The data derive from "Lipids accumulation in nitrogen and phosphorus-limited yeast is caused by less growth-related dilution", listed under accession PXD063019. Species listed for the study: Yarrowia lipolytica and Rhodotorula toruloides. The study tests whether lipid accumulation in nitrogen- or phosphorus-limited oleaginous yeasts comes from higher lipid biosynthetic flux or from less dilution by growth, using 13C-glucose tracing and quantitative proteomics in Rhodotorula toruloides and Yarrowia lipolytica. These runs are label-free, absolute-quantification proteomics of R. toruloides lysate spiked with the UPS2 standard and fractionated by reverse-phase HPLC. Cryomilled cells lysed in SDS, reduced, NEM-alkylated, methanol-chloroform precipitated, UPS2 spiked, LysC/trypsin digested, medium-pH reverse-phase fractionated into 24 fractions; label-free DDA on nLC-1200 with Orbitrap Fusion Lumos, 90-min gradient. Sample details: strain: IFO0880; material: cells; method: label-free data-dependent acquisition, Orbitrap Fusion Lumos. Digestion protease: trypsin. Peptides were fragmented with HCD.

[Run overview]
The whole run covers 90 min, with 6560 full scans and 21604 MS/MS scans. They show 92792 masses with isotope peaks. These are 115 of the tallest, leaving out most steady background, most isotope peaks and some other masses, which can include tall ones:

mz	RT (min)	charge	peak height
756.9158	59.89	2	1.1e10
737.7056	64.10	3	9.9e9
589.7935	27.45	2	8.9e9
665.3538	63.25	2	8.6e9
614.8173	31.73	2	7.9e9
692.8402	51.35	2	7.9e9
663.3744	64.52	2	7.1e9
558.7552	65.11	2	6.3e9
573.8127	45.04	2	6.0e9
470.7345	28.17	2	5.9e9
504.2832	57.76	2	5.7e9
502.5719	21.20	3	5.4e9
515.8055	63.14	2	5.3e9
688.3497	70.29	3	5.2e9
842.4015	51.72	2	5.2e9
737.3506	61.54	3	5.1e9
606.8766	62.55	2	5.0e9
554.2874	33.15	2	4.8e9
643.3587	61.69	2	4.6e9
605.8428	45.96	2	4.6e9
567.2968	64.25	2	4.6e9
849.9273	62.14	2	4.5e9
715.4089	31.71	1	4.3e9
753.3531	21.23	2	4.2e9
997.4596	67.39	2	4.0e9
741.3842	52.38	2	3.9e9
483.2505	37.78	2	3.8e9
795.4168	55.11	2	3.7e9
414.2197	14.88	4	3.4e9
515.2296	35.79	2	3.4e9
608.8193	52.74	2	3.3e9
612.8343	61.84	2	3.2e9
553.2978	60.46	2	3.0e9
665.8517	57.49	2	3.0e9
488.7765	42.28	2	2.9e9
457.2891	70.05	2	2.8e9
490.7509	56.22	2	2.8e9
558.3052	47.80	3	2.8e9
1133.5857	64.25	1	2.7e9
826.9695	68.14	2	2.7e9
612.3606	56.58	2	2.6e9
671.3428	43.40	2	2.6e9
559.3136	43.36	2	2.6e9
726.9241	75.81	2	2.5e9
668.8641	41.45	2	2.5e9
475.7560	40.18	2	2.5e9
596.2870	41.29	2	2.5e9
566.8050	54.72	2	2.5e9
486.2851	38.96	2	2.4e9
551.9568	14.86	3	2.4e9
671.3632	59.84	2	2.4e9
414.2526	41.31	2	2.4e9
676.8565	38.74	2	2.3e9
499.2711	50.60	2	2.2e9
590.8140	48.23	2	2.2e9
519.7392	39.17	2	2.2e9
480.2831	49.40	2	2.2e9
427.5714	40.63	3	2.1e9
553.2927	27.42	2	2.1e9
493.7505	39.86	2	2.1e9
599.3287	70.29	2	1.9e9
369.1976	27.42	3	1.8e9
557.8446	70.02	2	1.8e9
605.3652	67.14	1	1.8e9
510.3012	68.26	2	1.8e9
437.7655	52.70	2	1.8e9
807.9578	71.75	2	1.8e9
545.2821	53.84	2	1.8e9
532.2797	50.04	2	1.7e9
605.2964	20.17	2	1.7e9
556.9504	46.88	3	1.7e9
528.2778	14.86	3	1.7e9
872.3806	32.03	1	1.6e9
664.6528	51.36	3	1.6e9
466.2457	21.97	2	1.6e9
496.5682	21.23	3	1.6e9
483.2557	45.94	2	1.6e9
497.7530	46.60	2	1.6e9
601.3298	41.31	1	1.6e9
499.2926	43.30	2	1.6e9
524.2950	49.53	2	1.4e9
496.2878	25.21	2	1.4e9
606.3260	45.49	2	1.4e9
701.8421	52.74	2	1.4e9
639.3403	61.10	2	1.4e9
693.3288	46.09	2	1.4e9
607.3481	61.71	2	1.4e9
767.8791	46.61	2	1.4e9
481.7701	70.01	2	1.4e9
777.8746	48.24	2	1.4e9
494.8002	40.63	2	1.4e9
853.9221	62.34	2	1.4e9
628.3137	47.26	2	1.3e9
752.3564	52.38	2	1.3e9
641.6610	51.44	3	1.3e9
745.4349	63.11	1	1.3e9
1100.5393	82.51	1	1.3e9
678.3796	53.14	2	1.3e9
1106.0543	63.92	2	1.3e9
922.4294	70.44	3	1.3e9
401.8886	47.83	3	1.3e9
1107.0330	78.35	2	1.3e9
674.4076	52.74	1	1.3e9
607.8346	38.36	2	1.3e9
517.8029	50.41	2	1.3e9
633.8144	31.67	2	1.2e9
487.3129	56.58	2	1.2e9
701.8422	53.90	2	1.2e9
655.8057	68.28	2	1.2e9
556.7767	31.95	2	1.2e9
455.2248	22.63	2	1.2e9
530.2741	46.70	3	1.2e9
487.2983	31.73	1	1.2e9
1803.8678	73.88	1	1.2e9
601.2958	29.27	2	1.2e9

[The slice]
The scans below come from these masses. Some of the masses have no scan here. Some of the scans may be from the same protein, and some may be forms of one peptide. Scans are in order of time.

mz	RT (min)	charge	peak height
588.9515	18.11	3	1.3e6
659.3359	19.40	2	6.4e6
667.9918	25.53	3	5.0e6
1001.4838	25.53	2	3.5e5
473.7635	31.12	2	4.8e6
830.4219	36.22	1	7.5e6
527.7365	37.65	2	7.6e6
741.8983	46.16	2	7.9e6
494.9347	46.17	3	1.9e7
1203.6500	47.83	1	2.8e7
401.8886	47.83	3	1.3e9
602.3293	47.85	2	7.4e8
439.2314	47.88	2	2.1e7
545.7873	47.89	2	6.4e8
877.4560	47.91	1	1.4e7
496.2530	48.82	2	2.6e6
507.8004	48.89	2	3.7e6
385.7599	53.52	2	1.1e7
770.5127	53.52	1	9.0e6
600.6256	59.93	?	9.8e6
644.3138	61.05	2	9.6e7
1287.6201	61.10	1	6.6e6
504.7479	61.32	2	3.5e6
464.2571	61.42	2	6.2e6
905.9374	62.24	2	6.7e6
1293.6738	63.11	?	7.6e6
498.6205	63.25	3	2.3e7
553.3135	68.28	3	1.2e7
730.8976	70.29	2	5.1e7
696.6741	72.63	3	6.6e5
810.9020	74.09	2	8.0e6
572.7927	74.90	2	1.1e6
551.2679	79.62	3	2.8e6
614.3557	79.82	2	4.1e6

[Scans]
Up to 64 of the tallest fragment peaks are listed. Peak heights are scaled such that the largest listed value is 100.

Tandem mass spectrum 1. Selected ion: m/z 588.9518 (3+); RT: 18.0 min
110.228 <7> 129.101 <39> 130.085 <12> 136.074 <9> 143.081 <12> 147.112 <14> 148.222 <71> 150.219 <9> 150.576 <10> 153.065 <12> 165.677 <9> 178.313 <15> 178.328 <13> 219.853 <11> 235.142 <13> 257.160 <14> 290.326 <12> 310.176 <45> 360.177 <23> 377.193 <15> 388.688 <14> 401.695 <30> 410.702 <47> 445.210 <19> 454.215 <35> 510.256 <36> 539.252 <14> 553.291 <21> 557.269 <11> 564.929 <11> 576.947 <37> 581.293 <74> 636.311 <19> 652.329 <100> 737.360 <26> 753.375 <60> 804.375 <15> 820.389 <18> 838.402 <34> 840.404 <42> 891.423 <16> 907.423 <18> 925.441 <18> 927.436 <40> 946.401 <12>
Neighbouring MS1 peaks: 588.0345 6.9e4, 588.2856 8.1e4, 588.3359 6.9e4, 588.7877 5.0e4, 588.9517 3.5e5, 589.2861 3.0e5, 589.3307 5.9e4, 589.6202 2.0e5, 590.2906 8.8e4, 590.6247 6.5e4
Peak identities: none
Rank 1: no confident match

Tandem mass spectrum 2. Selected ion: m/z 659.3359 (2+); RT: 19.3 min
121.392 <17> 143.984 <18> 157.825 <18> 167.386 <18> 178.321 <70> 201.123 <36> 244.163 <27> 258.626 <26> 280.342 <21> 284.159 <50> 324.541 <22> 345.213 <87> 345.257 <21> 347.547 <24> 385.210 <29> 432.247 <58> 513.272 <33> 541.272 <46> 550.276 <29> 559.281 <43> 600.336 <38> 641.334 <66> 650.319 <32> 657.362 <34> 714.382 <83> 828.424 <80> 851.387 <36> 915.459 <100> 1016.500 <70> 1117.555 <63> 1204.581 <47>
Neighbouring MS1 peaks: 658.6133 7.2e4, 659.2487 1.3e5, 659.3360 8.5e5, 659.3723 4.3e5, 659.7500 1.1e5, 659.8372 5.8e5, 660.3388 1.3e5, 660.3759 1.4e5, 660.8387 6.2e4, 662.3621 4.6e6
Peak identities: [(201.123, "b2"), (284.159, "b3-H2O"), (345.213, "y3"), (385.210, "b4-H2O"), (432.247, "y4"), (550.276, "y12-H2O++"), (559.281, "y12++"), (600.336, "y6"), (657.362, "y7"), (714.382, "y8"), (828.424, "y9"), (915.459, "y10"), (1016.500, "y11"), (1117.555, "y12"), (1204.581, "y13")]
Rank 1: LSTTSNGGPASPTK 0.99

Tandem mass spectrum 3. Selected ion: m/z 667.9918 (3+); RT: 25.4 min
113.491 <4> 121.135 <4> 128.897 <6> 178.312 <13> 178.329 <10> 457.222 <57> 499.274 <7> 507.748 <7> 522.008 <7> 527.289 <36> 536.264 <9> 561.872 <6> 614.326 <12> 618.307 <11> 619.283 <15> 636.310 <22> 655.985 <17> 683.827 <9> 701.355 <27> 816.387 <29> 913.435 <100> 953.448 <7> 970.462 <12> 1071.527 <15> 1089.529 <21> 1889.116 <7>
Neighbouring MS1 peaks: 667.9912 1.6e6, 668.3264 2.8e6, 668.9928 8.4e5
Peak identities: [(457.222, "y9++"), (507.748, "y10++"), (527.289, "y5"), (536.264, "b10-H2O++"), (614.326, "y6"), (618.307, "b5-H2O"), (619.283, "b5-NH3"), (636.310, "b5"), (683.827, "y14++"), (701.355, "y7"), (816.387, "y8"), (913.435, "y9"), (970.462, "b9-H2O"), (1071.527, "b10-H2O"), (1089.529, "b10")]
Rank 1: QLEHQPPASTPDSSPSPAR 0.90

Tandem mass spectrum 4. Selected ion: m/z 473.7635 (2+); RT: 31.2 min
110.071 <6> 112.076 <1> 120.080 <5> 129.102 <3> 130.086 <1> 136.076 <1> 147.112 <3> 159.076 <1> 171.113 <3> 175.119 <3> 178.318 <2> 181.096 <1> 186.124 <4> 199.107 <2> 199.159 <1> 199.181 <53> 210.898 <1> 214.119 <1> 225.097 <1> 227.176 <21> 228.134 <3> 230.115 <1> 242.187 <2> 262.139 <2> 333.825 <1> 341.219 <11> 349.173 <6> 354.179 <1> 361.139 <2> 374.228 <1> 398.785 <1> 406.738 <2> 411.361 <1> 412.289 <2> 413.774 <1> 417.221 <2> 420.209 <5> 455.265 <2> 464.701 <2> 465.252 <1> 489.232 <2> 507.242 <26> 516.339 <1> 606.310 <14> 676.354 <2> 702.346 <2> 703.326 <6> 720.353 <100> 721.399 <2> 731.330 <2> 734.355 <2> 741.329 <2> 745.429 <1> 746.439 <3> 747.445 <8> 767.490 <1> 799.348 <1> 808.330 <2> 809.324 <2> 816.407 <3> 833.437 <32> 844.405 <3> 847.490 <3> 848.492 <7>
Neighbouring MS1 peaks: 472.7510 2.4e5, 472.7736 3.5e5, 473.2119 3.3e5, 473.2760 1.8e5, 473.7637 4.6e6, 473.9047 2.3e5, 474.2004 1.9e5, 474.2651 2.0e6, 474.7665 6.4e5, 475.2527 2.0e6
Peak identities: [(129.102, "y1-H2O"), (130.086, "y1-NH3"), (147.112, "y1"), (159.076, "int SA"), (186.124, "int NV-CO"), (199.181, "a2"), (214.119, "int NV"), (227.176, "b2"), (228.134, "int LN"), (262.139, "y2"), (341.219, "b3"), (349.173, "y3"), (361.139, "int SASD"), (417.221, "y8++"), (420.209, "y4"), (465.252, "parent-NH3++"), (489.232, "y5-H2O"), (507.242, "y5"), (606.310, "y6"), (702.346, "y7-H2O"), (703.326, "y7-NH3"), (720.353, "y7"), (816.407, "y8-NH3"), (833.437, "y8")]
Rank 1: ILNVSASDK 0.99

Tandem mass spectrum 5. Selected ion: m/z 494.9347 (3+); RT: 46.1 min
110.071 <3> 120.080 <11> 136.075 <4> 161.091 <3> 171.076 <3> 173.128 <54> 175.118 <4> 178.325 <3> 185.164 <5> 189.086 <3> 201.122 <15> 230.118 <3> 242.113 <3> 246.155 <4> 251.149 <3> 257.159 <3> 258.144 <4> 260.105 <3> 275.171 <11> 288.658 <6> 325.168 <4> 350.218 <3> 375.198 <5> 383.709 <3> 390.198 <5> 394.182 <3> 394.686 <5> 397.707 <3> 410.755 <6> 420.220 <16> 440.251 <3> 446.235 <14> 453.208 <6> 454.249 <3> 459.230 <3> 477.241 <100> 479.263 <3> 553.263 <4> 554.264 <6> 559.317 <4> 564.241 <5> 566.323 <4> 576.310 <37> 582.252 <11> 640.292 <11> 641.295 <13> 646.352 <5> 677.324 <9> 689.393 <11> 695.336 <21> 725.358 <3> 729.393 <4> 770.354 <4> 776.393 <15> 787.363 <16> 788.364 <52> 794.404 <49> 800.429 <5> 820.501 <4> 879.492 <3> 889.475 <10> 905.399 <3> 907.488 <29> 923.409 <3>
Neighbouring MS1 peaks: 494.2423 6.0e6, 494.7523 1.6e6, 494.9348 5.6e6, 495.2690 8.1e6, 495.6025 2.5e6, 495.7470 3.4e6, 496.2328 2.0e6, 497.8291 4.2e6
Peak identities: [(110.071, "immonium H"), (175.118, "y1"), (189.086, "a2"), (230.118, "y5-H2O++"), (288.658, "y6++"), (397.707, "b7++"), (420.220, "y4"), (453.208, "b4"), (454.249, "b8++"), (459.230, "y5-H2O"), (477.241, "y5"), (479.263, "int VHEI"), (564.241, "b5-H2O"), (576.310, "y6"), (582.252, "b5"), (677.324, "b6-H2O"), (689.393, "y7"), (695.336, "b6"), (776.393, "b7-H2O"), (794.404, "b7"), (879.492, "a8"), (889.475, "b8-H2O"), (907.488, "b8")]
Rank 1: Q[Deamidated]SVHEIVLVGGSTR 0.98

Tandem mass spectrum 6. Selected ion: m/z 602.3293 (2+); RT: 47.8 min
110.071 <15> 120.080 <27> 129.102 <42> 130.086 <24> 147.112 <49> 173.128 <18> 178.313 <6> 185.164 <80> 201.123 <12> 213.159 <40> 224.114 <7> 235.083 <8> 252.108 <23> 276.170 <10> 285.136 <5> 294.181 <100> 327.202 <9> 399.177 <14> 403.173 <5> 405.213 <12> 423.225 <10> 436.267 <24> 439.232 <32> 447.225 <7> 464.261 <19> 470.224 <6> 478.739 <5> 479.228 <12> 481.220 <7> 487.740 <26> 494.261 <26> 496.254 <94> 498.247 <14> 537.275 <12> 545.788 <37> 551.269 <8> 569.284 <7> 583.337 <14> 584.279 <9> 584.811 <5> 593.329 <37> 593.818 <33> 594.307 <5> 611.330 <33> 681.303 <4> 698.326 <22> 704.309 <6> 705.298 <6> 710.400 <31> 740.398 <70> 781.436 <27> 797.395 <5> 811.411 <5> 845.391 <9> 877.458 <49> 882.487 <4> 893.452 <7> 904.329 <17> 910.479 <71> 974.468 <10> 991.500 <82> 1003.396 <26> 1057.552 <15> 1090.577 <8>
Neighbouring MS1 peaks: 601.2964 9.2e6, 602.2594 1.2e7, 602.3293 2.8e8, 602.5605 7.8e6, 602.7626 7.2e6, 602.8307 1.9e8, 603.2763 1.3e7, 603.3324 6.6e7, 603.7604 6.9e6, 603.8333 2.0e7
Peak identities: [(110.071, "immonium H"), (120.080, "immonium F"), (129.102, "y1-H2O"), (130.086, "y1-NH3"), (147.112, "y1"), (185.164, "a2"), (213.159, "b2"), (224.114, "int NH-CO"), (252.108, "int NH"), (276.170, "y2-H2O"), (285.136, "int HF"), (294.181, "y2"), (327.202, "b3"), (399.177, "int NHF"), (405.213, "y3-H2O"), (423.225, "y3"), (436.267, "a4"), (439.232, "y7++"), (447.225, "b8-NH3++"), (464.261, "b4"), (487.740, "y8-NH3++"), (494.261, "y4"), (496.254, "y8++"), (498.247, "int VNHF"), (537.275, "y9-NH3++"), (545.788, "y9++"), (583.337, "a5"), (593.329, "y5"), (593.818, "parent-NH3++"), (594.307, "b5-NH3"), (611.330, "b5"), (710.400, "b6"), (740.398, "y6"), (781.436, "b7"), (877.458, "y7"), (882.487, "a8"), (893.452, "b8-NH3"), (910.479, "b8"), (974.468, "y8-NH3"), (991.500, "y8"), (1057.552, "b9"), (1090.577, "y9")]
Rank 1: LVNHFVAEFK 0.99

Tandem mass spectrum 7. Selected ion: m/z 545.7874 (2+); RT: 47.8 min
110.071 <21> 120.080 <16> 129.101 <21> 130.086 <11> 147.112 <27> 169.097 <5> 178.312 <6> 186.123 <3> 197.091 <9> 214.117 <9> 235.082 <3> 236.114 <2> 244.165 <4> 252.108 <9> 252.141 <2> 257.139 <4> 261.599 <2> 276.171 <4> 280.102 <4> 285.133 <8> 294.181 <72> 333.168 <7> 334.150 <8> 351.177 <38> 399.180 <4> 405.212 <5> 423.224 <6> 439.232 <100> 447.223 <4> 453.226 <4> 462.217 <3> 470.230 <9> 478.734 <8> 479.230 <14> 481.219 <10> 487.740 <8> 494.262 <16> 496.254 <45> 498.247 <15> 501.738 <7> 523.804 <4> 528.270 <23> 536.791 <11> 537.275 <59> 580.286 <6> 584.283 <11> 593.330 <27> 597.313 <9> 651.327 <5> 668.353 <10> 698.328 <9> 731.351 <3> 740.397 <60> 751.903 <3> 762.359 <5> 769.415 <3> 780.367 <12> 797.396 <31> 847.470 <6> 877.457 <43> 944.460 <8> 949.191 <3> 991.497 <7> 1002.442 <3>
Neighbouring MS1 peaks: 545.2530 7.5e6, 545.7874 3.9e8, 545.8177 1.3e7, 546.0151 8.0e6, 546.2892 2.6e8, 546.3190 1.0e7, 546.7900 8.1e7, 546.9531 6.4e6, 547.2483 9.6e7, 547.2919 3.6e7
Relative to scan 6, the neutral mass is about 113.08 Da lighter. Recurring here: that scan's y3, y4, y5, y6, y7, y7++, y8 and y8++. Moved by the same mass: that scan's b3 to 214.117 (b2 here), b4 to 351.177 (b3 here), b5 to 498.247 (b4 here), b6 to 597.313 (b5 here), b7 to 668.353 (b6 here).
Peak identities: [(110.071, "immonium H"), (120.080, "immonium F"), (129.101, "y1-H2O"), (130.086, "y1-NH3"), (147.112, "y1"), (186.123, "a2"), (197.091, "b2-NH3"), (214.117, "b2"), (252.108, "int NH"), (257.139, "int HF-CO"), (276.171, "y2-H2O"), (285.133, "int HF"), (294.181, "y2"), (333.168, "b3-H2O"), (334.150, "b3-NH3"), (351.177, "b3"), (399.180, "int NHF"), (405.212, "y3-H2O"), (423.224, "y3"), (439.232, "y7++"), (447.223, "int FVAE"), (481.219, "b4-NH3"), (487.740, "y8-NH3++"), (494.262, "y4"), (496.254, "y8++"), (498.247, "b4"), (537.275, "parent-NH3++"), (580.286, "b5-NH3"), (593.330, "y5"), (597.313, "b5"), (651.327, "b6-NH3"), (668.353, "b6"), (740.397, "y6"), (780.367, "b7-NH3"), (797.396, "b7"), (877.457, "y7"), (944.460, "b8"), (991.497, "y8")]
Rank 1: VNHFVAEFK 0.99

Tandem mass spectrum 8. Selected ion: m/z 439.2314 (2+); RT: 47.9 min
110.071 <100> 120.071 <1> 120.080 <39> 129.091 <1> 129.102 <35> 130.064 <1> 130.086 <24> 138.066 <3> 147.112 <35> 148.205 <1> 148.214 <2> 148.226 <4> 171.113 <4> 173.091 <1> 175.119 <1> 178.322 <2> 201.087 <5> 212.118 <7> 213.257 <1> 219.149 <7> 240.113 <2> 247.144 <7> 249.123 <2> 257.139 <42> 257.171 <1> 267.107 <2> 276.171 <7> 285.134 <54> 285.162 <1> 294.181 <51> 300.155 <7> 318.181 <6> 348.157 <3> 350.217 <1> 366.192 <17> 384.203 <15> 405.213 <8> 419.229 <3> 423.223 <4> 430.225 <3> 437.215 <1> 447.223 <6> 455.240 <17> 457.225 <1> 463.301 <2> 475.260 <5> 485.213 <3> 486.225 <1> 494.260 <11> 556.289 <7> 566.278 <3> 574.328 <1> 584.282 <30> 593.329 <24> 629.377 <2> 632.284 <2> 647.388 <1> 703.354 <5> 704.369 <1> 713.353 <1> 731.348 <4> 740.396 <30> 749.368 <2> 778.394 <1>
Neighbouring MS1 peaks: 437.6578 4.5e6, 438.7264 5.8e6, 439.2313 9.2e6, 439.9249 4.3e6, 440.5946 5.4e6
Against scan 7, this peptide measures about 213.11 Da lighter. The two peak together, so the shorter may have broken off the longer in the ion source. The peaks in common include that scan's y1, y2, y3, y4, y5 and y6. Shifted by that mass: that scan's b4 to 285.134 (b2 here), b5 to 384.203 (b3 here), b6 to 455.240 (b4 here), b7 to 584.282 (b5 here), b8 to 731.348 (b6 here).
Peak identities: [(110.071, "immonium H"), (120.080, "immonium F"), (129.102, "y1-H2O"), (130.086, "y1-NH3"), (147.112, "y1"), (171.113, "int VA"), (173.091, "int AE-CO"), (201.087, "int AE"), (219.149, "int FV-CO"), (247.144, "int FV"), (257.139, "a2"), (276.171, "y2-H2O"), (285.134, "b2"), (294.181, "y2"), (300.155, "int VAE"), (318.181, "int FVA"), (348.157, "int AEF"), (366.192, "b3-H2O"), (384.203, "b3"), (405.213, "y3-H2O"), (423.223, "y3"), (430.225, "parent-H2O++"), (447.223, "int FVAE"), (455.240, "b4"), (494.260, "y4"), (556.289, "a5"), (584.282, "b5"), (593.329, "y5"), (703.354, "a6"), (731.348, "b6"), (740.396, "y6")]
Rank 1: HFVAEFK 0.99

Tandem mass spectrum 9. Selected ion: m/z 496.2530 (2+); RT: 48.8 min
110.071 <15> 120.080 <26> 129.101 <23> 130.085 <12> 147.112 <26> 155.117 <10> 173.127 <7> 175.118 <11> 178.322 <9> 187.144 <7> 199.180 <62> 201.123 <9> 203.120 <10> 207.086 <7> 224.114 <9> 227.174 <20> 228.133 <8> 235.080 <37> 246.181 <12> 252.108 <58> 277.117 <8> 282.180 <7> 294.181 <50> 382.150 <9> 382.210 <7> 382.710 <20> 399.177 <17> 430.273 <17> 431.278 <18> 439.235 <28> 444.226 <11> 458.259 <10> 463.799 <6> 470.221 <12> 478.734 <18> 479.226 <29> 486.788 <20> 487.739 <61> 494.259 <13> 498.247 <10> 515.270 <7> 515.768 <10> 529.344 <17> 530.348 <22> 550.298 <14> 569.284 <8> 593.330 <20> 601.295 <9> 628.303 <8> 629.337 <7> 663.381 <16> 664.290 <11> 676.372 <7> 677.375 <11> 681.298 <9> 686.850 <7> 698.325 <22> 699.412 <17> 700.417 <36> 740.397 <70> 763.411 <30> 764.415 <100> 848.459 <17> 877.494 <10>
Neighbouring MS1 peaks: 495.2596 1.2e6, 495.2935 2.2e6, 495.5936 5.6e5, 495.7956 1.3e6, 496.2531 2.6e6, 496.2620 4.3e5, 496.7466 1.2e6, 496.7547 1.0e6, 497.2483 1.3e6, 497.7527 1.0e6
Against scan 7, this peptide measures about 99.07 Da lighter. Shared peaks include scan 7's y1, y2, y4, y5, y6 and y7++. Shifted by that mass: that scan's b3 to 252.108 (b2 here), b4 to 399.177 (b3 here), b5 to 498.247 (b4 here), b6 to 569.284 (b5 here), b7 to 698.325 (b6 here).
Peak identities: [(110.071, "immonium H"), (120.080, "immonium F"), (129.101, "y1-H2O"), (130.085, "y1-NH3"), (147.112, "y1"), (224.114, "a2"), (235.080, "b2-NH3"), (252.108, "b2"), (277.117, "int EF"), (294.181, "y2"), (382.150, "b3-NH3"), (399.177, "b3"), (439.235, "y7++"), (487.739, "parent-NH3++"), (494.259, "y4"), (498.247, "b4"), (569.284, "b5"), (593.330, "y5"), (681.298, "b6-NH3"), (698.325, "b6"), (740.397, "y6")]
Rank 1: NHFVAEFK 0.99

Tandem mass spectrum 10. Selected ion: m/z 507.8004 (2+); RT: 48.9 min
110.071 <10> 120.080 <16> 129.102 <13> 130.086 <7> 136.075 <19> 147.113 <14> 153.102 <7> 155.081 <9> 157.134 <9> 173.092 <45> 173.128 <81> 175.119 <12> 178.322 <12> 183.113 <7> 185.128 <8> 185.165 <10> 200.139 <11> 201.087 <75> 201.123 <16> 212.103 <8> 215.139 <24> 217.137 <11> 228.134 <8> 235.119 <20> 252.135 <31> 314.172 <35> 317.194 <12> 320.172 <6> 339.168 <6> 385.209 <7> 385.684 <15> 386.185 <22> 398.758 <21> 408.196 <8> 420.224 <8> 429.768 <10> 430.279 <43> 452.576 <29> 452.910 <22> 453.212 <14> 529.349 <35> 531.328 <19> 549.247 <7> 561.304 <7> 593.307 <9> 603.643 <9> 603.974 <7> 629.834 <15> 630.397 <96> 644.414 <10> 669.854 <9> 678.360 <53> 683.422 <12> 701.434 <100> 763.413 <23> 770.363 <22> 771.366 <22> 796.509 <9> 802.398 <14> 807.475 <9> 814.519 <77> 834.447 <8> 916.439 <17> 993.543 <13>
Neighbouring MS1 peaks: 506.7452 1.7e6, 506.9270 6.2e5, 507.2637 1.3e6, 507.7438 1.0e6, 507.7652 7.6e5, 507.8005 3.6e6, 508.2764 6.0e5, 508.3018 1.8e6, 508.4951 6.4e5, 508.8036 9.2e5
Peak identities: [(157.134, "int LA-CO"), (173.092, "a2"), (175.119, "y1"), (185.128, "int LA"), (201.087, "b2"), (314.172, "b3"), (317.194, "y3"), (385.209, "b4"), (398.758, "y8-H2O++"), (430.279, "y4"), (529.349, "y5"), (630.397, "y6"), (683.422, "y7-H2O"), (701.434, "y7"), (796.509, "y8-H2O"), (814.519, "y8")]
Rank 1: AELATVIAAR 0.99
Another precursor seems to contribute: SLQNLDPHQGEYIDRLK, 4+, precursor 507.26. Ions: y1 147.113, b2 201.123, y4 531.328, y5 644.414, y6 807.475, y8 993.543

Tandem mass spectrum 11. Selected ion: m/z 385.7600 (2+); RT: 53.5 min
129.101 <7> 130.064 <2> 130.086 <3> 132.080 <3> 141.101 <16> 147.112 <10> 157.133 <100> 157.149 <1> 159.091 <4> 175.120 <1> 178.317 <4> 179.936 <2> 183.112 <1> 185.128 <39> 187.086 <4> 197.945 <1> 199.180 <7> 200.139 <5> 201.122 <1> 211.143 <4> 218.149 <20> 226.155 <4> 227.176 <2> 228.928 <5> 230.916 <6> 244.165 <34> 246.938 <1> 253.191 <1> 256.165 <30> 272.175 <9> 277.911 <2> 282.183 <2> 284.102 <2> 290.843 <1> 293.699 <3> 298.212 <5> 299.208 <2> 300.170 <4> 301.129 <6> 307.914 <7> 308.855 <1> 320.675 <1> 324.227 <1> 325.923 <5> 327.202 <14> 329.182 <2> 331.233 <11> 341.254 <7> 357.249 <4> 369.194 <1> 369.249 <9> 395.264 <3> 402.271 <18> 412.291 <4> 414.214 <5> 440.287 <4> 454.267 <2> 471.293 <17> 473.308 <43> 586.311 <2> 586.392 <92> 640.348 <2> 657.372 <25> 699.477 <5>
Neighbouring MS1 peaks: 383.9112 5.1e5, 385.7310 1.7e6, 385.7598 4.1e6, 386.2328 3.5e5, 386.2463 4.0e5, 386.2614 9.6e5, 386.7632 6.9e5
Peak identities: [(129.101, "y1-H2O"), (130.086, "y1-NH3"), (147.112, "y1"), (157.133, "a2"), (185.128, "b2"), (199.180, "int LL-CO"), (200.139, "y2-H2O"), (201.122, "y2-NH3"), (218.149, "y2"), (227.176, "int LL"), (256.165, "int LAA"), (293.699, "y6++"), (298.212, "b3"), (327.202, "int AALA"), (331.233, "y3"), (341.254, "a4"), (369.249, "b4"), (402.271, "y4"), (412.291, "a5"), (440.287, "b5"), (473.308, "y5"), (586.392, "y6"), (699.477, "y7")]
Rank 1: ALLAALAK 0.98

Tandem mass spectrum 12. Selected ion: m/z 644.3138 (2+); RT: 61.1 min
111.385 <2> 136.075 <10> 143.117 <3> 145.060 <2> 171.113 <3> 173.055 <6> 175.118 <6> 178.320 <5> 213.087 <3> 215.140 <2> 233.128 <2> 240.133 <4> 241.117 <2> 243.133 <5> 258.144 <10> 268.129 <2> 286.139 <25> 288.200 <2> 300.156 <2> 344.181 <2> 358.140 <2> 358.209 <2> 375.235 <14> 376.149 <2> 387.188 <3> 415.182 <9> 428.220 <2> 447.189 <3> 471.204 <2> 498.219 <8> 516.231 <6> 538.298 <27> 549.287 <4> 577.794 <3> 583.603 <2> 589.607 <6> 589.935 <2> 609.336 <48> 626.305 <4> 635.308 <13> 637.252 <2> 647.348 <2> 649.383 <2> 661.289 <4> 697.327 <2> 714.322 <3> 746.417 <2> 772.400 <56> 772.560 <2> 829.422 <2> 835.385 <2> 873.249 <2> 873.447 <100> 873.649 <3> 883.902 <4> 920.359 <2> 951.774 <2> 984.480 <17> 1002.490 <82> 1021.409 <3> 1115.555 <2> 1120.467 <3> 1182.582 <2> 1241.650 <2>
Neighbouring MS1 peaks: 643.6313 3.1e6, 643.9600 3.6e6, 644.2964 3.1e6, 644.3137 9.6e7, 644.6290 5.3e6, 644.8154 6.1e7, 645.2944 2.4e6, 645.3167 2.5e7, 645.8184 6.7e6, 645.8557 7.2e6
Peak identities: [(136.075, "immonium Y"), (143.117, "int GL-CO"), (145.060, "a2"), (171.113, "int GL"), (173.055, "b2"), (175.118, "y1"), (215.140, "int LE-CO"), (243.133, "int LE"), (258.144, "a3"), (268.129, "b3-H2O"), (286.139, "b3"), (288.200, "y2"), (300.156, "int GLE"), (344.181, "int LET"), (358.209, "y3-NH3"), (375.235, "y3"), (387.188, "a4"), (415.182, "b4"), (428.220, "y7-H2O++"), (498.219, "b5-H2O"), (516.231, "b5"), (538.298, "y4"), (549.287, "y9-H2O++"), (577.794, "y10-H2O++"), (609.336, "y5"), (635.308, "parent-H2O++"), (661.289, "b6-H2O"), (772.400, "y6"), (873.447, "y7"), (984.480, "y8-H2O"), (1002.490, "y8")]
Rank 1: N[Deamidated]GLETYAYSLR 0.99

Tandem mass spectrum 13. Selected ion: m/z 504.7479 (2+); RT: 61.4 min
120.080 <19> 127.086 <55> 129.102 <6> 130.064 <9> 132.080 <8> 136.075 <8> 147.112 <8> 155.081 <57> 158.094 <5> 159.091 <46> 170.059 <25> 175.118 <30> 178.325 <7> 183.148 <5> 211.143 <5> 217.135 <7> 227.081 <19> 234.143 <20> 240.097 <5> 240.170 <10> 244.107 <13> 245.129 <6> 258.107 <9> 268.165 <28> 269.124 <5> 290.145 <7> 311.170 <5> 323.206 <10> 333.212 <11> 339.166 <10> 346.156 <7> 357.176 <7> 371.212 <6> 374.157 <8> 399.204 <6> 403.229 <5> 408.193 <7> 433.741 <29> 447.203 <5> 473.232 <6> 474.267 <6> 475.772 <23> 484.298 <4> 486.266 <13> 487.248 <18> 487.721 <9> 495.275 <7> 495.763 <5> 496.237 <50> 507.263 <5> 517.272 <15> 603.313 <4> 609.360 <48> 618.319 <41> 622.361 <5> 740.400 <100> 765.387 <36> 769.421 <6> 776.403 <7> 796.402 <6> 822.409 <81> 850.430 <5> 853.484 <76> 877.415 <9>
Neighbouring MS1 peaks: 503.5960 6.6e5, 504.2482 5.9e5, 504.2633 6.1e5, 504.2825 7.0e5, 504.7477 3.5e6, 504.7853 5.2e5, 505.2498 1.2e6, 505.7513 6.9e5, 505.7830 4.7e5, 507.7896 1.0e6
Peak identities: [(120.080, "immonium F"), (158.094, "y1-NH3"), (159.091, "immonium W"), (175.118, "y1"), (244.107, "b2"), (290.145, "y2"), (403.229, "y3"), (496.237, "parent-NH3++"), (517.272, "y4"), (618.319, "y5"), (765.387, "y6"), (822.409, "y7")]
Rank 1: WGFTNLDR 0.99

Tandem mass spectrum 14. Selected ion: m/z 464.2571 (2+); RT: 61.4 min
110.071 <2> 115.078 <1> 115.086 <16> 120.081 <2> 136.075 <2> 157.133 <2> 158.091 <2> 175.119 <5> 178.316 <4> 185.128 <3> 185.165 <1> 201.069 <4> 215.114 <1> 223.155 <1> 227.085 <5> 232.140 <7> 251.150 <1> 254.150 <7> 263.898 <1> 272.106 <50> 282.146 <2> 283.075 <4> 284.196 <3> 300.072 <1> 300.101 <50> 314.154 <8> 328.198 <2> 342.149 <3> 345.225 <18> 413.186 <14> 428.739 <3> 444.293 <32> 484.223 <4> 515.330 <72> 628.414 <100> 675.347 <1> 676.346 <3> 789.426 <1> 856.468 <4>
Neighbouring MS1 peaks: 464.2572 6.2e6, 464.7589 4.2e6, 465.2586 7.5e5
Peak identities: [(157.133, "int LA-CO"), (158.091, "y1-NH3"), (175.119, "y1"), (185.128, "int LA"), (215.114, "y2-NH3"), (232.140, "y2"), (272.106, "a2"), (284.196, "int LAV"), (300.101, "b2"), (314.154, "int C[Nethylmaleimide]L-CO"), (328.198, "y3-NH3"), (342.149, "int C[Nethylmaleimide]L"), (345.225, "y3"), (413.186, "b3"), (428.739, "y7++"), (444.293, "y4"), (484.223, "b4"), (515.330, "y5"), (628.414, "y6"), (856.468, "y7")]
Rank 1: AC[Nethylmaleimide]LAVLGR 0.99

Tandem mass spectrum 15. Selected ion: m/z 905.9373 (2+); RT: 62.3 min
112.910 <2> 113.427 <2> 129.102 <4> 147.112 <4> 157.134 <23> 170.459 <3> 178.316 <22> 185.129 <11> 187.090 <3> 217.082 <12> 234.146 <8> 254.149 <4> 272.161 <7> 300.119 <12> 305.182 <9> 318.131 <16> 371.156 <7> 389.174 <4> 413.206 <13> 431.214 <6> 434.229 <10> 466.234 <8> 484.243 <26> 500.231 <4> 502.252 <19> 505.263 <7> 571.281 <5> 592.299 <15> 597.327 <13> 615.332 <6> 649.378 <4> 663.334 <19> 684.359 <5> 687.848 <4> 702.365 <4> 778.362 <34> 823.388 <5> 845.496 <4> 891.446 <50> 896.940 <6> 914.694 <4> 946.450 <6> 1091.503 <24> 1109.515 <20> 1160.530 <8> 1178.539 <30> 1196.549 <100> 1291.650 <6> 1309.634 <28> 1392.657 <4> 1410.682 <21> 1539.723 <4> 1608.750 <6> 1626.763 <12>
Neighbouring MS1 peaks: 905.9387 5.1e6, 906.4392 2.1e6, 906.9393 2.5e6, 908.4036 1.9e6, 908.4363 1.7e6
Peak identities: [(129.102, "y1-H2O"), (147.112, "y1"), (157.134, "a2"), (185.129, "b2"), (217.082, "int SE"), (234.146, "y2"), (254.149, "b3-H2O"), (272.161, "b3"), (300.119, "int SET-H2O"), (305.182, "y3"), (318.131, "int SET"), (431.214, "int ISET"), (434.229, "y4"), (484.243, "b5-H2O"), (502.252, "b5"), (505.263, "y5"), (592.299, "y6"), (597.327, "b6-H2O"), (615.332, "b6"), (663.334, "y7"), (684.359, "b7-H2O"), (702.365, "b7"), (778.362, "y8"), (891.446, "y9"), (896.940, "parent-H2O++"), (1091.503, "y10-H2O"), (1109.515, "y10"), (1178.539, "y11-H2O"), (1196.549, "y11"), (1309.634, "y12"), (1410.682, "y13"), (1539.723, "y14"), (1608.750, "y15-H2O"), (1626.763, "y15")]
Rank 1: AISETISW[Dioxidation]LDASAEASK 0.90

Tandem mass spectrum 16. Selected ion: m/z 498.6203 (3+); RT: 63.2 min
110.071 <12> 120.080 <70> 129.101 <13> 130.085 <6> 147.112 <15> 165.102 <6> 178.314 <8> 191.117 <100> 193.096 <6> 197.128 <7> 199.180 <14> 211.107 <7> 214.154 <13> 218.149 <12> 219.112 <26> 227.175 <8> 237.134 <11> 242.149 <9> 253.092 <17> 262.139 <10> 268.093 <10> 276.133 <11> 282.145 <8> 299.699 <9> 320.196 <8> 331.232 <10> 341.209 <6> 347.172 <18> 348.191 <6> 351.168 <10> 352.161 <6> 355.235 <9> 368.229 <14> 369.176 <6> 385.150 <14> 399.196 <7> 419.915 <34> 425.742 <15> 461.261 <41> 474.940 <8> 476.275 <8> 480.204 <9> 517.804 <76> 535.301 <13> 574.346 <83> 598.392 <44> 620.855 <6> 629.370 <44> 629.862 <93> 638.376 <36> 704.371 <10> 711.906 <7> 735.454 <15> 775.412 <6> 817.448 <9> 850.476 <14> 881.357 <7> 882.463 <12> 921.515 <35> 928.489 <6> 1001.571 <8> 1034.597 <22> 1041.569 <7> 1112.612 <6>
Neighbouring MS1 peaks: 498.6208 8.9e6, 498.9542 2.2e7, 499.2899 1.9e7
Peak identities: [(110.071, "immonium H"), (120.080, "immonium F"), (129.101, "y1-H2O"), (130.085, "y1-NH3"), (147.112, "y1"), (191.117, "a2"), (199.180, "int LL-CO"), (214.154, "int QL-CO"), (218.149, "y2"), (219.112, "b2"), (227.175, "int LL"), (242.149, "int QL"), (253.092, "int DH"), (276.133, "int FQ"), (299.699, "y6++"), (331.232, "y3"), (347.172, "b3"), (355.235, "int QLL"), (368.229, "y7++"), (425.742, "y8++"), (461.261, "y9++"), (474.940, "y13+++"), (517.804, "y10++"), (574.346, "y11++"), (598.392, "y6"), (629.370, "y12-H2O++"), (638.376, "y12++"), (711.906, "y13++"), (735.454, "y7"), (850.476, "y8"), (921.515, "y9"), (1034.597, "y10")]
Rank 1: AFQLLADHPAVLAK 0.99

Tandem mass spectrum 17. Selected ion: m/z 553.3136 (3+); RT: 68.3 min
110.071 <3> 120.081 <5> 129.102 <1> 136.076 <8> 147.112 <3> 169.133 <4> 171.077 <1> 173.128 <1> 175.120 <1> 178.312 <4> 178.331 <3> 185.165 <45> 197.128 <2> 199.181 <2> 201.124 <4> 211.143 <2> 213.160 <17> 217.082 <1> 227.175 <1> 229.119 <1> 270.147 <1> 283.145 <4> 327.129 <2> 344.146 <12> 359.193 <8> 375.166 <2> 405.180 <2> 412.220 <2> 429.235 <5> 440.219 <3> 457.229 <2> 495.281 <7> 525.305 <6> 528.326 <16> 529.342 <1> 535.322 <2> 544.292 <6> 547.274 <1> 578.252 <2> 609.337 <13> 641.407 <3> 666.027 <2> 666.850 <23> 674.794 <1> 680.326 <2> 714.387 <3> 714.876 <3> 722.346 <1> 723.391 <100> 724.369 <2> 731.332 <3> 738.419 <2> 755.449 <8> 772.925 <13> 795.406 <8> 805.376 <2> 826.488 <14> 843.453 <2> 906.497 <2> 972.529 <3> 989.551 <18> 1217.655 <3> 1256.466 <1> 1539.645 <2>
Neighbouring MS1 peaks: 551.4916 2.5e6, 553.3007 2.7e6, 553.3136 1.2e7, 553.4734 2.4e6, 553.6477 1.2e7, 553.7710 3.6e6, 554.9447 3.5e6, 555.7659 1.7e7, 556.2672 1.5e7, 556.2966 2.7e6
Peak identities: [(129.102, "y1-H2O"), (136.076, "immonium Y"), (147.112, "y1"), (185.165, "a2"), (201.124, "int LD-CO"), (211.143, "int LP"), (213.160, "b2"), (229.119, "int LD"), (344.146, "int LDD"), (457.229, "int LDDI"), (495.281, "y8++"), (528.326, "y4"), (609.337, "y10++"), (641.407, "y5"), (666.850, "y11++"), (714.387, "y12-H2O++"), (714.876, "y12-NH3++"), (723.391, "y12++"), (738.419, "y6-NH3"), (755.449, "y6"), (772.925, "y13++"), (826.488, "y7"), (972.529, "y8-NH3"), (989.551, "y8"), (1217.655, "y10")]
Rank 1: LVLDDIYANLPQRK 0.99

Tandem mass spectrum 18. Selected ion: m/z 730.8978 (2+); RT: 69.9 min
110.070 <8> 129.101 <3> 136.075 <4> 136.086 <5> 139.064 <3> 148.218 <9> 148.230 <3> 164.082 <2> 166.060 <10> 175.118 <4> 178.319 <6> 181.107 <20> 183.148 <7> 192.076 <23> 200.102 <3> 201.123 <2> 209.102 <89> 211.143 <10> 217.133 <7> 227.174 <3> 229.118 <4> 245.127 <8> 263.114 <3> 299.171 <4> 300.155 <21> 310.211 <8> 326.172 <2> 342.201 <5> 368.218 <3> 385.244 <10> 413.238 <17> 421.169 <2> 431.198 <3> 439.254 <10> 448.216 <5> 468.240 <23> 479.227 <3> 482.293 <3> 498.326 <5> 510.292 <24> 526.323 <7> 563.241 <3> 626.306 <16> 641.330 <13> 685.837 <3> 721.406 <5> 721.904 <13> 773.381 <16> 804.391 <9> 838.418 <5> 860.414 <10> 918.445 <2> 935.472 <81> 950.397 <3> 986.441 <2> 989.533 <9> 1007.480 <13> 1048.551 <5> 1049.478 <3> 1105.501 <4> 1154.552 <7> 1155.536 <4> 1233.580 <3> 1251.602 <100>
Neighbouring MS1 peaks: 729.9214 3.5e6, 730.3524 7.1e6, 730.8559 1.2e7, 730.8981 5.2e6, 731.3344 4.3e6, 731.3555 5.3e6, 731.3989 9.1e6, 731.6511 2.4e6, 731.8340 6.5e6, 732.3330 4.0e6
Peak identities: [(136.075, "immonium Y"), (175.118, "y1"), (300.155, "b3"), (342.201, "int DLI"), (385.244, "a4"), (413.238, "b4"), (439.254, "int DLIP"), (468.240, "y7++"), (498.326, "a5"), (526.323, "b5"), (838.418, "y6"), (918.445, "y7-NH3"), (935.472, "y7"), (1048.551, "y8")]
Rank 1: LADLIPPQQFYR 0.90
Another precursor seems to contribute: AHPFFSPIDWDK, 2+, precursor 730.35. Ions: b2 209.102, y3 448.216, y4 563.241, y6 773.381, y7 860.414, y8 1007.480, y9 1154.552, y10 1251.602

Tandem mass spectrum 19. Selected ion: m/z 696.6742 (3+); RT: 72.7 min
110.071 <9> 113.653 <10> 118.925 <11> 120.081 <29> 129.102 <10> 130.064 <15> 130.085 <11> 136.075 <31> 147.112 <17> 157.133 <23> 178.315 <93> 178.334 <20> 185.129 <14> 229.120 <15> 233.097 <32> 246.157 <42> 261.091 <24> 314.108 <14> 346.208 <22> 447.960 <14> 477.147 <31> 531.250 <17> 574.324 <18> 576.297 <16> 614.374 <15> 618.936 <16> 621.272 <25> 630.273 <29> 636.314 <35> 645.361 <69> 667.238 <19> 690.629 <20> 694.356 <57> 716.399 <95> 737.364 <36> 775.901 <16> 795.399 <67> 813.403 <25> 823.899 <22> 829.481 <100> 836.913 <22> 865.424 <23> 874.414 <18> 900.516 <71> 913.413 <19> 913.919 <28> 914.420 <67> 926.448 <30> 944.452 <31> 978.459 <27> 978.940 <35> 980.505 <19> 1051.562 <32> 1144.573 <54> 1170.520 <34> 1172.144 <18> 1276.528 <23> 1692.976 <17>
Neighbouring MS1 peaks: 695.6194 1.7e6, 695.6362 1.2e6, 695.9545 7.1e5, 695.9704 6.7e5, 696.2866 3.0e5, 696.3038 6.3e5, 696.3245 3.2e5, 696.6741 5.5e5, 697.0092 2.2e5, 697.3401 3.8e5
Peak identities: [(129.102, "y1-H2O"), (130.085, "y1-NH3"), (147.112, "y1"), (229.120, "y5-H2O++"), (346.208, "y4"), (477.147, "int TM[Oxidation]C[Nethylmaleimide]"), (574.324, "y6"), (621.272, "b10-H2O++"), (630.273, "b10++"), (645.361, "y7"), (694.356, "b6-H2O"), (716.399, "y8"), (795.399, "b7-H2O"), (813.403, "b7"), (829.481, "y9"), (900.516, "y10")]
Rank 1: EPSRLETM[Oxidation]C[Nethylmaleimide]ALAAVEGAAK 0.90

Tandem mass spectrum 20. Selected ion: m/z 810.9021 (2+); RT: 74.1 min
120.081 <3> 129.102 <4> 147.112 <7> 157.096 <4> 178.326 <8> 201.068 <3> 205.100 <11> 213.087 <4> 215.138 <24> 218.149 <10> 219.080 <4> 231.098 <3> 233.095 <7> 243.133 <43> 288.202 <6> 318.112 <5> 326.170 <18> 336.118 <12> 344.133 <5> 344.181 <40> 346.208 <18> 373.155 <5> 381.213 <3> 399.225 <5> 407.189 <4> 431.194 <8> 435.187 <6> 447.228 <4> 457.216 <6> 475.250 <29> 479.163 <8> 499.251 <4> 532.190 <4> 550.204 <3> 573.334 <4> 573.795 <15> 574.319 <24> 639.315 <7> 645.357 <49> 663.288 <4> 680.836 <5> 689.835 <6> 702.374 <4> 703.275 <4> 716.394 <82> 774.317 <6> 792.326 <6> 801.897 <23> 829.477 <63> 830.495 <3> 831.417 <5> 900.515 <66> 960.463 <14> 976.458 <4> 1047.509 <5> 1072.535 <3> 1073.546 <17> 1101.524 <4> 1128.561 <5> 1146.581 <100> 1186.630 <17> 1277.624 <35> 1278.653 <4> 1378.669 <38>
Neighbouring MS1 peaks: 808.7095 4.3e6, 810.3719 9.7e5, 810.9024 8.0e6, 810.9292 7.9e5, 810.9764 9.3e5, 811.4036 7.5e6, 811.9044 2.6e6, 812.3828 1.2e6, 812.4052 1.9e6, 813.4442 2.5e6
Peak identities: [(129.102, "y1-H2O"), (147.112, "y1"), (213.087, "int ET-H2O"), (215.138, "a2"), (218.149, "y2"), (231.098, "int ET"), (243.133, "b2"), (326.170, "b3-H2O"), (344.181, "b3"), (346.208, "y4"), (475.250, "y5"), (574.319, "y6"), (645.357, "y7"), (716.394, "y8"), (829.477, "y9"), (900.515, "y10"), (1128.561, "y11")]
Rank 1: LETM[Oxidation]C[Nethylmaleimide]ALAAVEGAAK isolated at M+2 0.90

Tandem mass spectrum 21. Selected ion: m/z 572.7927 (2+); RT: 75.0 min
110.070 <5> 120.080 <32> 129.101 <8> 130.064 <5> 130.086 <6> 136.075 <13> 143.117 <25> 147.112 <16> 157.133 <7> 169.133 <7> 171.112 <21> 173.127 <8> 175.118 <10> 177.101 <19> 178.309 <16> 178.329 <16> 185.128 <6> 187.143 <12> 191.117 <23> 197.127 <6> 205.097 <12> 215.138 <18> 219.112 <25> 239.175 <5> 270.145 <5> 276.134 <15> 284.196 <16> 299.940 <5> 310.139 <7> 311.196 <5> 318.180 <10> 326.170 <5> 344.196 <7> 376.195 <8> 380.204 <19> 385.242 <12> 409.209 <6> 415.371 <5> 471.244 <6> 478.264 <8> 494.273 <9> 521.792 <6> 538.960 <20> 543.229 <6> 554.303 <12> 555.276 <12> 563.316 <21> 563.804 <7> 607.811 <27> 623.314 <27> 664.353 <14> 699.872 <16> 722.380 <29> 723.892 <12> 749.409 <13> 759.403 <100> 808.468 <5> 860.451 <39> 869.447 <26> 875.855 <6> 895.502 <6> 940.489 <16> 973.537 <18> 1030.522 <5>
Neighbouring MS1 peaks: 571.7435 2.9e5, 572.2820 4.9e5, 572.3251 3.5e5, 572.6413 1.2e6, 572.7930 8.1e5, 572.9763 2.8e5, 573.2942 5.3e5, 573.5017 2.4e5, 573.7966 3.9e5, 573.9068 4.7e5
Peak identities: [(120.080, "immonium F"), (175.118, "y1"), (177.101, "a2"), (205.097, "b2"), (276.134, "b3"), (318.180, "int AFV"), (494.273, "y4"), (623.314, "y5"), (722.380, "y6"), (869.447, "y7"), (940.489, "y8")]
Rank 1: GFAFVEFATR 0.95

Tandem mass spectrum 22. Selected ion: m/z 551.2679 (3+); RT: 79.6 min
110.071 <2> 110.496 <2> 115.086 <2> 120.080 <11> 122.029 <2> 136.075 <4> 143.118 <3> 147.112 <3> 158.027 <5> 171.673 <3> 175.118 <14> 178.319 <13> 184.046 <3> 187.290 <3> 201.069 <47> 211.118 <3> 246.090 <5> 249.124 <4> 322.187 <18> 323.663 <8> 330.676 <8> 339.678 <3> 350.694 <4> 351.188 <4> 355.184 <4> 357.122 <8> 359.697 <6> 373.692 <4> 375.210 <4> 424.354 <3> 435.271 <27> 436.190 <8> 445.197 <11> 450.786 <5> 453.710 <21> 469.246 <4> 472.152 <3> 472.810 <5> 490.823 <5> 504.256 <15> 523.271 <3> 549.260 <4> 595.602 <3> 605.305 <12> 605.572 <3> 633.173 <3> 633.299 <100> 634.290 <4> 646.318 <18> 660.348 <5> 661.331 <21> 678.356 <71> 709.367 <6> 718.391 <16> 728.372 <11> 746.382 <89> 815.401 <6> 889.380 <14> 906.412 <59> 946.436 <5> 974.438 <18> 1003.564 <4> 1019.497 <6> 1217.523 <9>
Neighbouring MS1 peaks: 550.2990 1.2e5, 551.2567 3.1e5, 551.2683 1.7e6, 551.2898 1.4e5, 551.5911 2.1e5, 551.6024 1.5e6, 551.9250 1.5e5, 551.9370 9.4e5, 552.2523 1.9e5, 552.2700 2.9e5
Peak identities: [(120.080, "immonium F"), (175.118, "y1"), (211.118, "b2-NH3"), (322.187, "y2"), (330.676, "y5-H2O++"), (339.678, "y5++"), (357.122, "int C[Nethylmaleimide]Q"), (373.692, "b6++"), (375.210, "b3"), (435.271, "y3"), (445.197, "y6-NH3++"), (453.710, "y6++"), (472.152, "int C[Nethylmaleimide]QD"), (504.256, "b4"), (605.305, "a5"), (633.299, "b5"), (660.348, "y5-H2O"), (661.331, "y5-NH3"), (678.356, "y5"), (718.391, "a6"), (728.372, "b6-H2O"), (746.382, "b6"), (889.380, "y6-NH3"), (906.412, "y6"), (974.438, "b7"), (1019.497, "y7"), (1217.523, "b9")]
Rank 1: ARFEELC[Nethylmaleimide]QDLFR 0.99

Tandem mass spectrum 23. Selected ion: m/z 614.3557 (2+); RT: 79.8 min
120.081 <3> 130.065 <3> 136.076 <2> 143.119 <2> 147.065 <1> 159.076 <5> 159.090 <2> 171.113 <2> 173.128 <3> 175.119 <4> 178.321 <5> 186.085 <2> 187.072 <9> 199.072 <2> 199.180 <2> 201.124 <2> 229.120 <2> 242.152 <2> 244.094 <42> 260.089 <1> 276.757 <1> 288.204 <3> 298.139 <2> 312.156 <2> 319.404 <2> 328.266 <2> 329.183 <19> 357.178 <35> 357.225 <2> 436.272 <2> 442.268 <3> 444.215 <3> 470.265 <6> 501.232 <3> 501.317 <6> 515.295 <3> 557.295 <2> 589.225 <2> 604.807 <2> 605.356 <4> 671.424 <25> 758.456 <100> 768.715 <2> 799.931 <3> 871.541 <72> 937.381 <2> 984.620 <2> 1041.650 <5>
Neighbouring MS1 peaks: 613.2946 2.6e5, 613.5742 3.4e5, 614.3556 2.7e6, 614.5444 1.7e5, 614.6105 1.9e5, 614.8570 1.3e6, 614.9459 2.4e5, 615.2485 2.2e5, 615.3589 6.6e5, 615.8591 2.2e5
Peak identities: [(143.119, "int GL-CO"), (159.076, "a2"), (171.113, "int GL"), (173.128, "int IS-CO"), (175.119, "y1"), (187.072, "b2"), (201.124, "int IS"), (242.152, "int AGL"), (244.094, "b3"), (288.204, "y2"), (329.183, "a4"), (357.178, "b4"), (436.272, "y8++"), (442.268, "a5"), (470.265, "b5"), (501.317, "y4"), (557.295, "b6"), (605.356, "parent-H2O++"), (671.424, "y6"), (758.456, "y7"), (871.541, "y8"), (984.620, "y9"), (1041.650, "y10")]
Rank 1: DAGLISGLNVLR 0.99

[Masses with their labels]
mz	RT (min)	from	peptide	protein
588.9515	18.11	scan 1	unlabelled	-
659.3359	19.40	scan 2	LSTTSNGGPASPTK	BY PROTMAP: gi|472584684|gb|EMS22270.1| centromeric protein E (Cenp-e protein) [Rhodosporidium toruloides NP11] gi|647399209|emb|CDR43760.1| RHTO0S08e05336g1_1 [Rhodosporidium toruloides] (A0A0K3CBD6)
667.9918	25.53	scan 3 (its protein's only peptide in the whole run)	QLEHQPPASTPDSSPSPAR	Uncharacterized protein (A0A0K3CMN3) (rests on one peptide)
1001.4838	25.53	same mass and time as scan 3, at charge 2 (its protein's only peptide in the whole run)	QLEHQPPASTPDSSPSPAR	Uncharacterized protein (A0A0K3CMN3) (rests on one peptide)
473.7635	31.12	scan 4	ILNVSASDK	Heat shock protein 70 family (A0A2T0A1H5)
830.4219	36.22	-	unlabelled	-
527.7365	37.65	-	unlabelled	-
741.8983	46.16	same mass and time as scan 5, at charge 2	Q[Deamidated]SVHEIVLVGGSTR	Heat shock protein 70 family (A0A2T0A1H5)
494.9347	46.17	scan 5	Q[Deamidated]SVHEIVLVGGSTR	Heat shock protein 70 family (A0A2T0A1H5)
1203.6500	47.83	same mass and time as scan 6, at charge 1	LVNHFVAEFK	Heat shock protein 70 family (A0A2T0A1H5)
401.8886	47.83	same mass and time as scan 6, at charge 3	LVNHFVAEFK	Heat shock protein 70 family (A0A2T0A1H5)
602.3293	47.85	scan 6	LVNHFVAEFK	Heat shock protein 70 family (A0A2T0A1H5)
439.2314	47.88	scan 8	HFVAEFK	Heat shock protein 70 family (A0A2T0A1H5)
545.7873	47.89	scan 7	VNHFVAEFK	Heat shock protein 70 family (A0A2T0A1H5)
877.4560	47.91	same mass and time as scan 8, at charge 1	HFVAEFK	Heat shock protein 70 family (A0A2T0A1H5)
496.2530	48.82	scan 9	NHFVAEFK	Heat shock protein 70 family (A0A2T0A1H5)
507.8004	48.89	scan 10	AELATVIAAR	BY PROTMAP: gi|472584684|gb|EMS22270.1| centromeric protein E (Cenp-e protein) [Rhodosporidium toruloides NP11] gi|647399209|emb|CDR43760.1| RHTO0S08e05336g1_1 [Rhodosporidium toruloides] (A0A0K3CBD6)
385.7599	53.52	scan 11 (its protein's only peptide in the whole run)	ALLAALAK	BY PROTMAP: gi|472586702|gb|EMS24221.1| kinetochore protein Mis12/MTW1 [Rhodosporidium toruloides NP11] gi|647398115|emb|CDR41742.1| RHTO0S06e05336g1_1 [Rhodosporidium toruloides] (A0A0K3CFV3) (rests on one peptide)
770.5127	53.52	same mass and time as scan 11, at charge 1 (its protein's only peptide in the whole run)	ALLAALAK	BY PROTMAP: gi|472586702|gb|EMS24221.1| kinetochore protein Mis12/MTW1 [Rhodosporidium toruloides NP11] gi|647398115|emb|CDR41742.1| RHTO0S06e05336g1_1 [Rhodosporidium toruloides] (A0A0K3CFV3) (rests on one peptide)
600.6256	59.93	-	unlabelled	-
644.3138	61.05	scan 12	N[Deamidated]GLETYAYSLR	Heat shock protein 70 family (A0A2T0A1H5)
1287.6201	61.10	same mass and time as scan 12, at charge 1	N[Deamidated]GLETYAYSLR	Heat shock protein 70 family (A0A2T0A1H5)
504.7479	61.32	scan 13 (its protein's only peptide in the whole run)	WGFTNLDR	Uncharacterized protein (A0A1D8NEG7) (rests on one peptide)
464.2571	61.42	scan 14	AC[Nethylmaleimide]LAVLGR	Translin (A0A2S9ZYE0)
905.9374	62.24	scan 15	AISETISW[Dioxidation]LDASAEASK	Heat shock protein 70 family (A0A2T0A1H5)
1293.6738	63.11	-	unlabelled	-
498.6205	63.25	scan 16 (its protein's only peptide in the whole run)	AFQLLADHPAVLAK	sterol 22-desaturase (A0A2S9ZWG3) (rests on one peptide)
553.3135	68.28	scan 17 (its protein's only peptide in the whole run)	LVLDDIYANLPQRK	Proteophosphoglycan ppg4 (A0A0K3CKG1) (rests on one peptide)
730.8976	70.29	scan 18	LADLIPPQQFYR	Translin (A0A2S9ZYE0)
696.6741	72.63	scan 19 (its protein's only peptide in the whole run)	EPSRLETM[Oxidation]C[Nethylmaleimide]ALAAVEGAAK	Eukaryotic translation initiation factor 3 subunit H (A0A0K3C769) (rests on one peptide)
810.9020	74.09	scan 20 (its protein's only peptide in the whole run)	LETM[Oxidation]C[Nethylmaleimide]ALAAVEGAAK isolated at M+2	Eukaryotic translation initiation factor 3 subunit H (A0A0K3C769) (rests on one peptide)
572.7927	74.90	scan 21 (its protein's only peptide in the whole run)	GFAFVEFATR	RRM domain-containing protein (A0A2S9ZZD8) (rests on one peptide)
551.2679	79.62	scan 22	ARFEELC[Nethylmaleimide]QDLFR	Heat shock protein 70 family (A0A2T0A1H5)
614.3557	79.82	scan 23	DAGLISGLNVLR	Heat shock protein 70 family (A0A2T0A1H5)

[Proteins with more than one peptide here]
- Scans 2 and 10: 2 peptides of BY PROTMAP: gi|472584684|gb|EMS22270.1| centromeric protein E (Cenp-e protein) [Rhodosporidium toruloides NP11] gi|647399209|emb|CDR43760.1| RHTO0S08e05336g1_1 [Rhodosporidium toruloides] (FGENESH: predicted gene_5.475, A0A0K3CBD6). These scans cover residues 64-77 and 923-932 of its 1289 residues.
- Scans 4, 5, 6, 7, 8, 9, 12, 15, 22 and 23: 10 peptides of Heat shock protein 70 family (AAT19DRAFT_9983, A0A2T0A1H5). These scans cover residues 159-170, 236-245, 299-310, 328-341, 484-492, 539-549 and 571-587 of its 663 residues.
- Scans 14 and 18: 2 peptides of Translin (AAT19DRAFT_10927, A0A2S9ZYE0). These scans cover residues 40-47 and 77-88 of its 257 residues.
- Scans 19 and 20: 2 peptides of Eukaryotic translation initiation factor 3 subunit H (FGENESH: predicted gene_1.383, A0A0K3C769). These scans cover residues 397-415 of its 445 residues.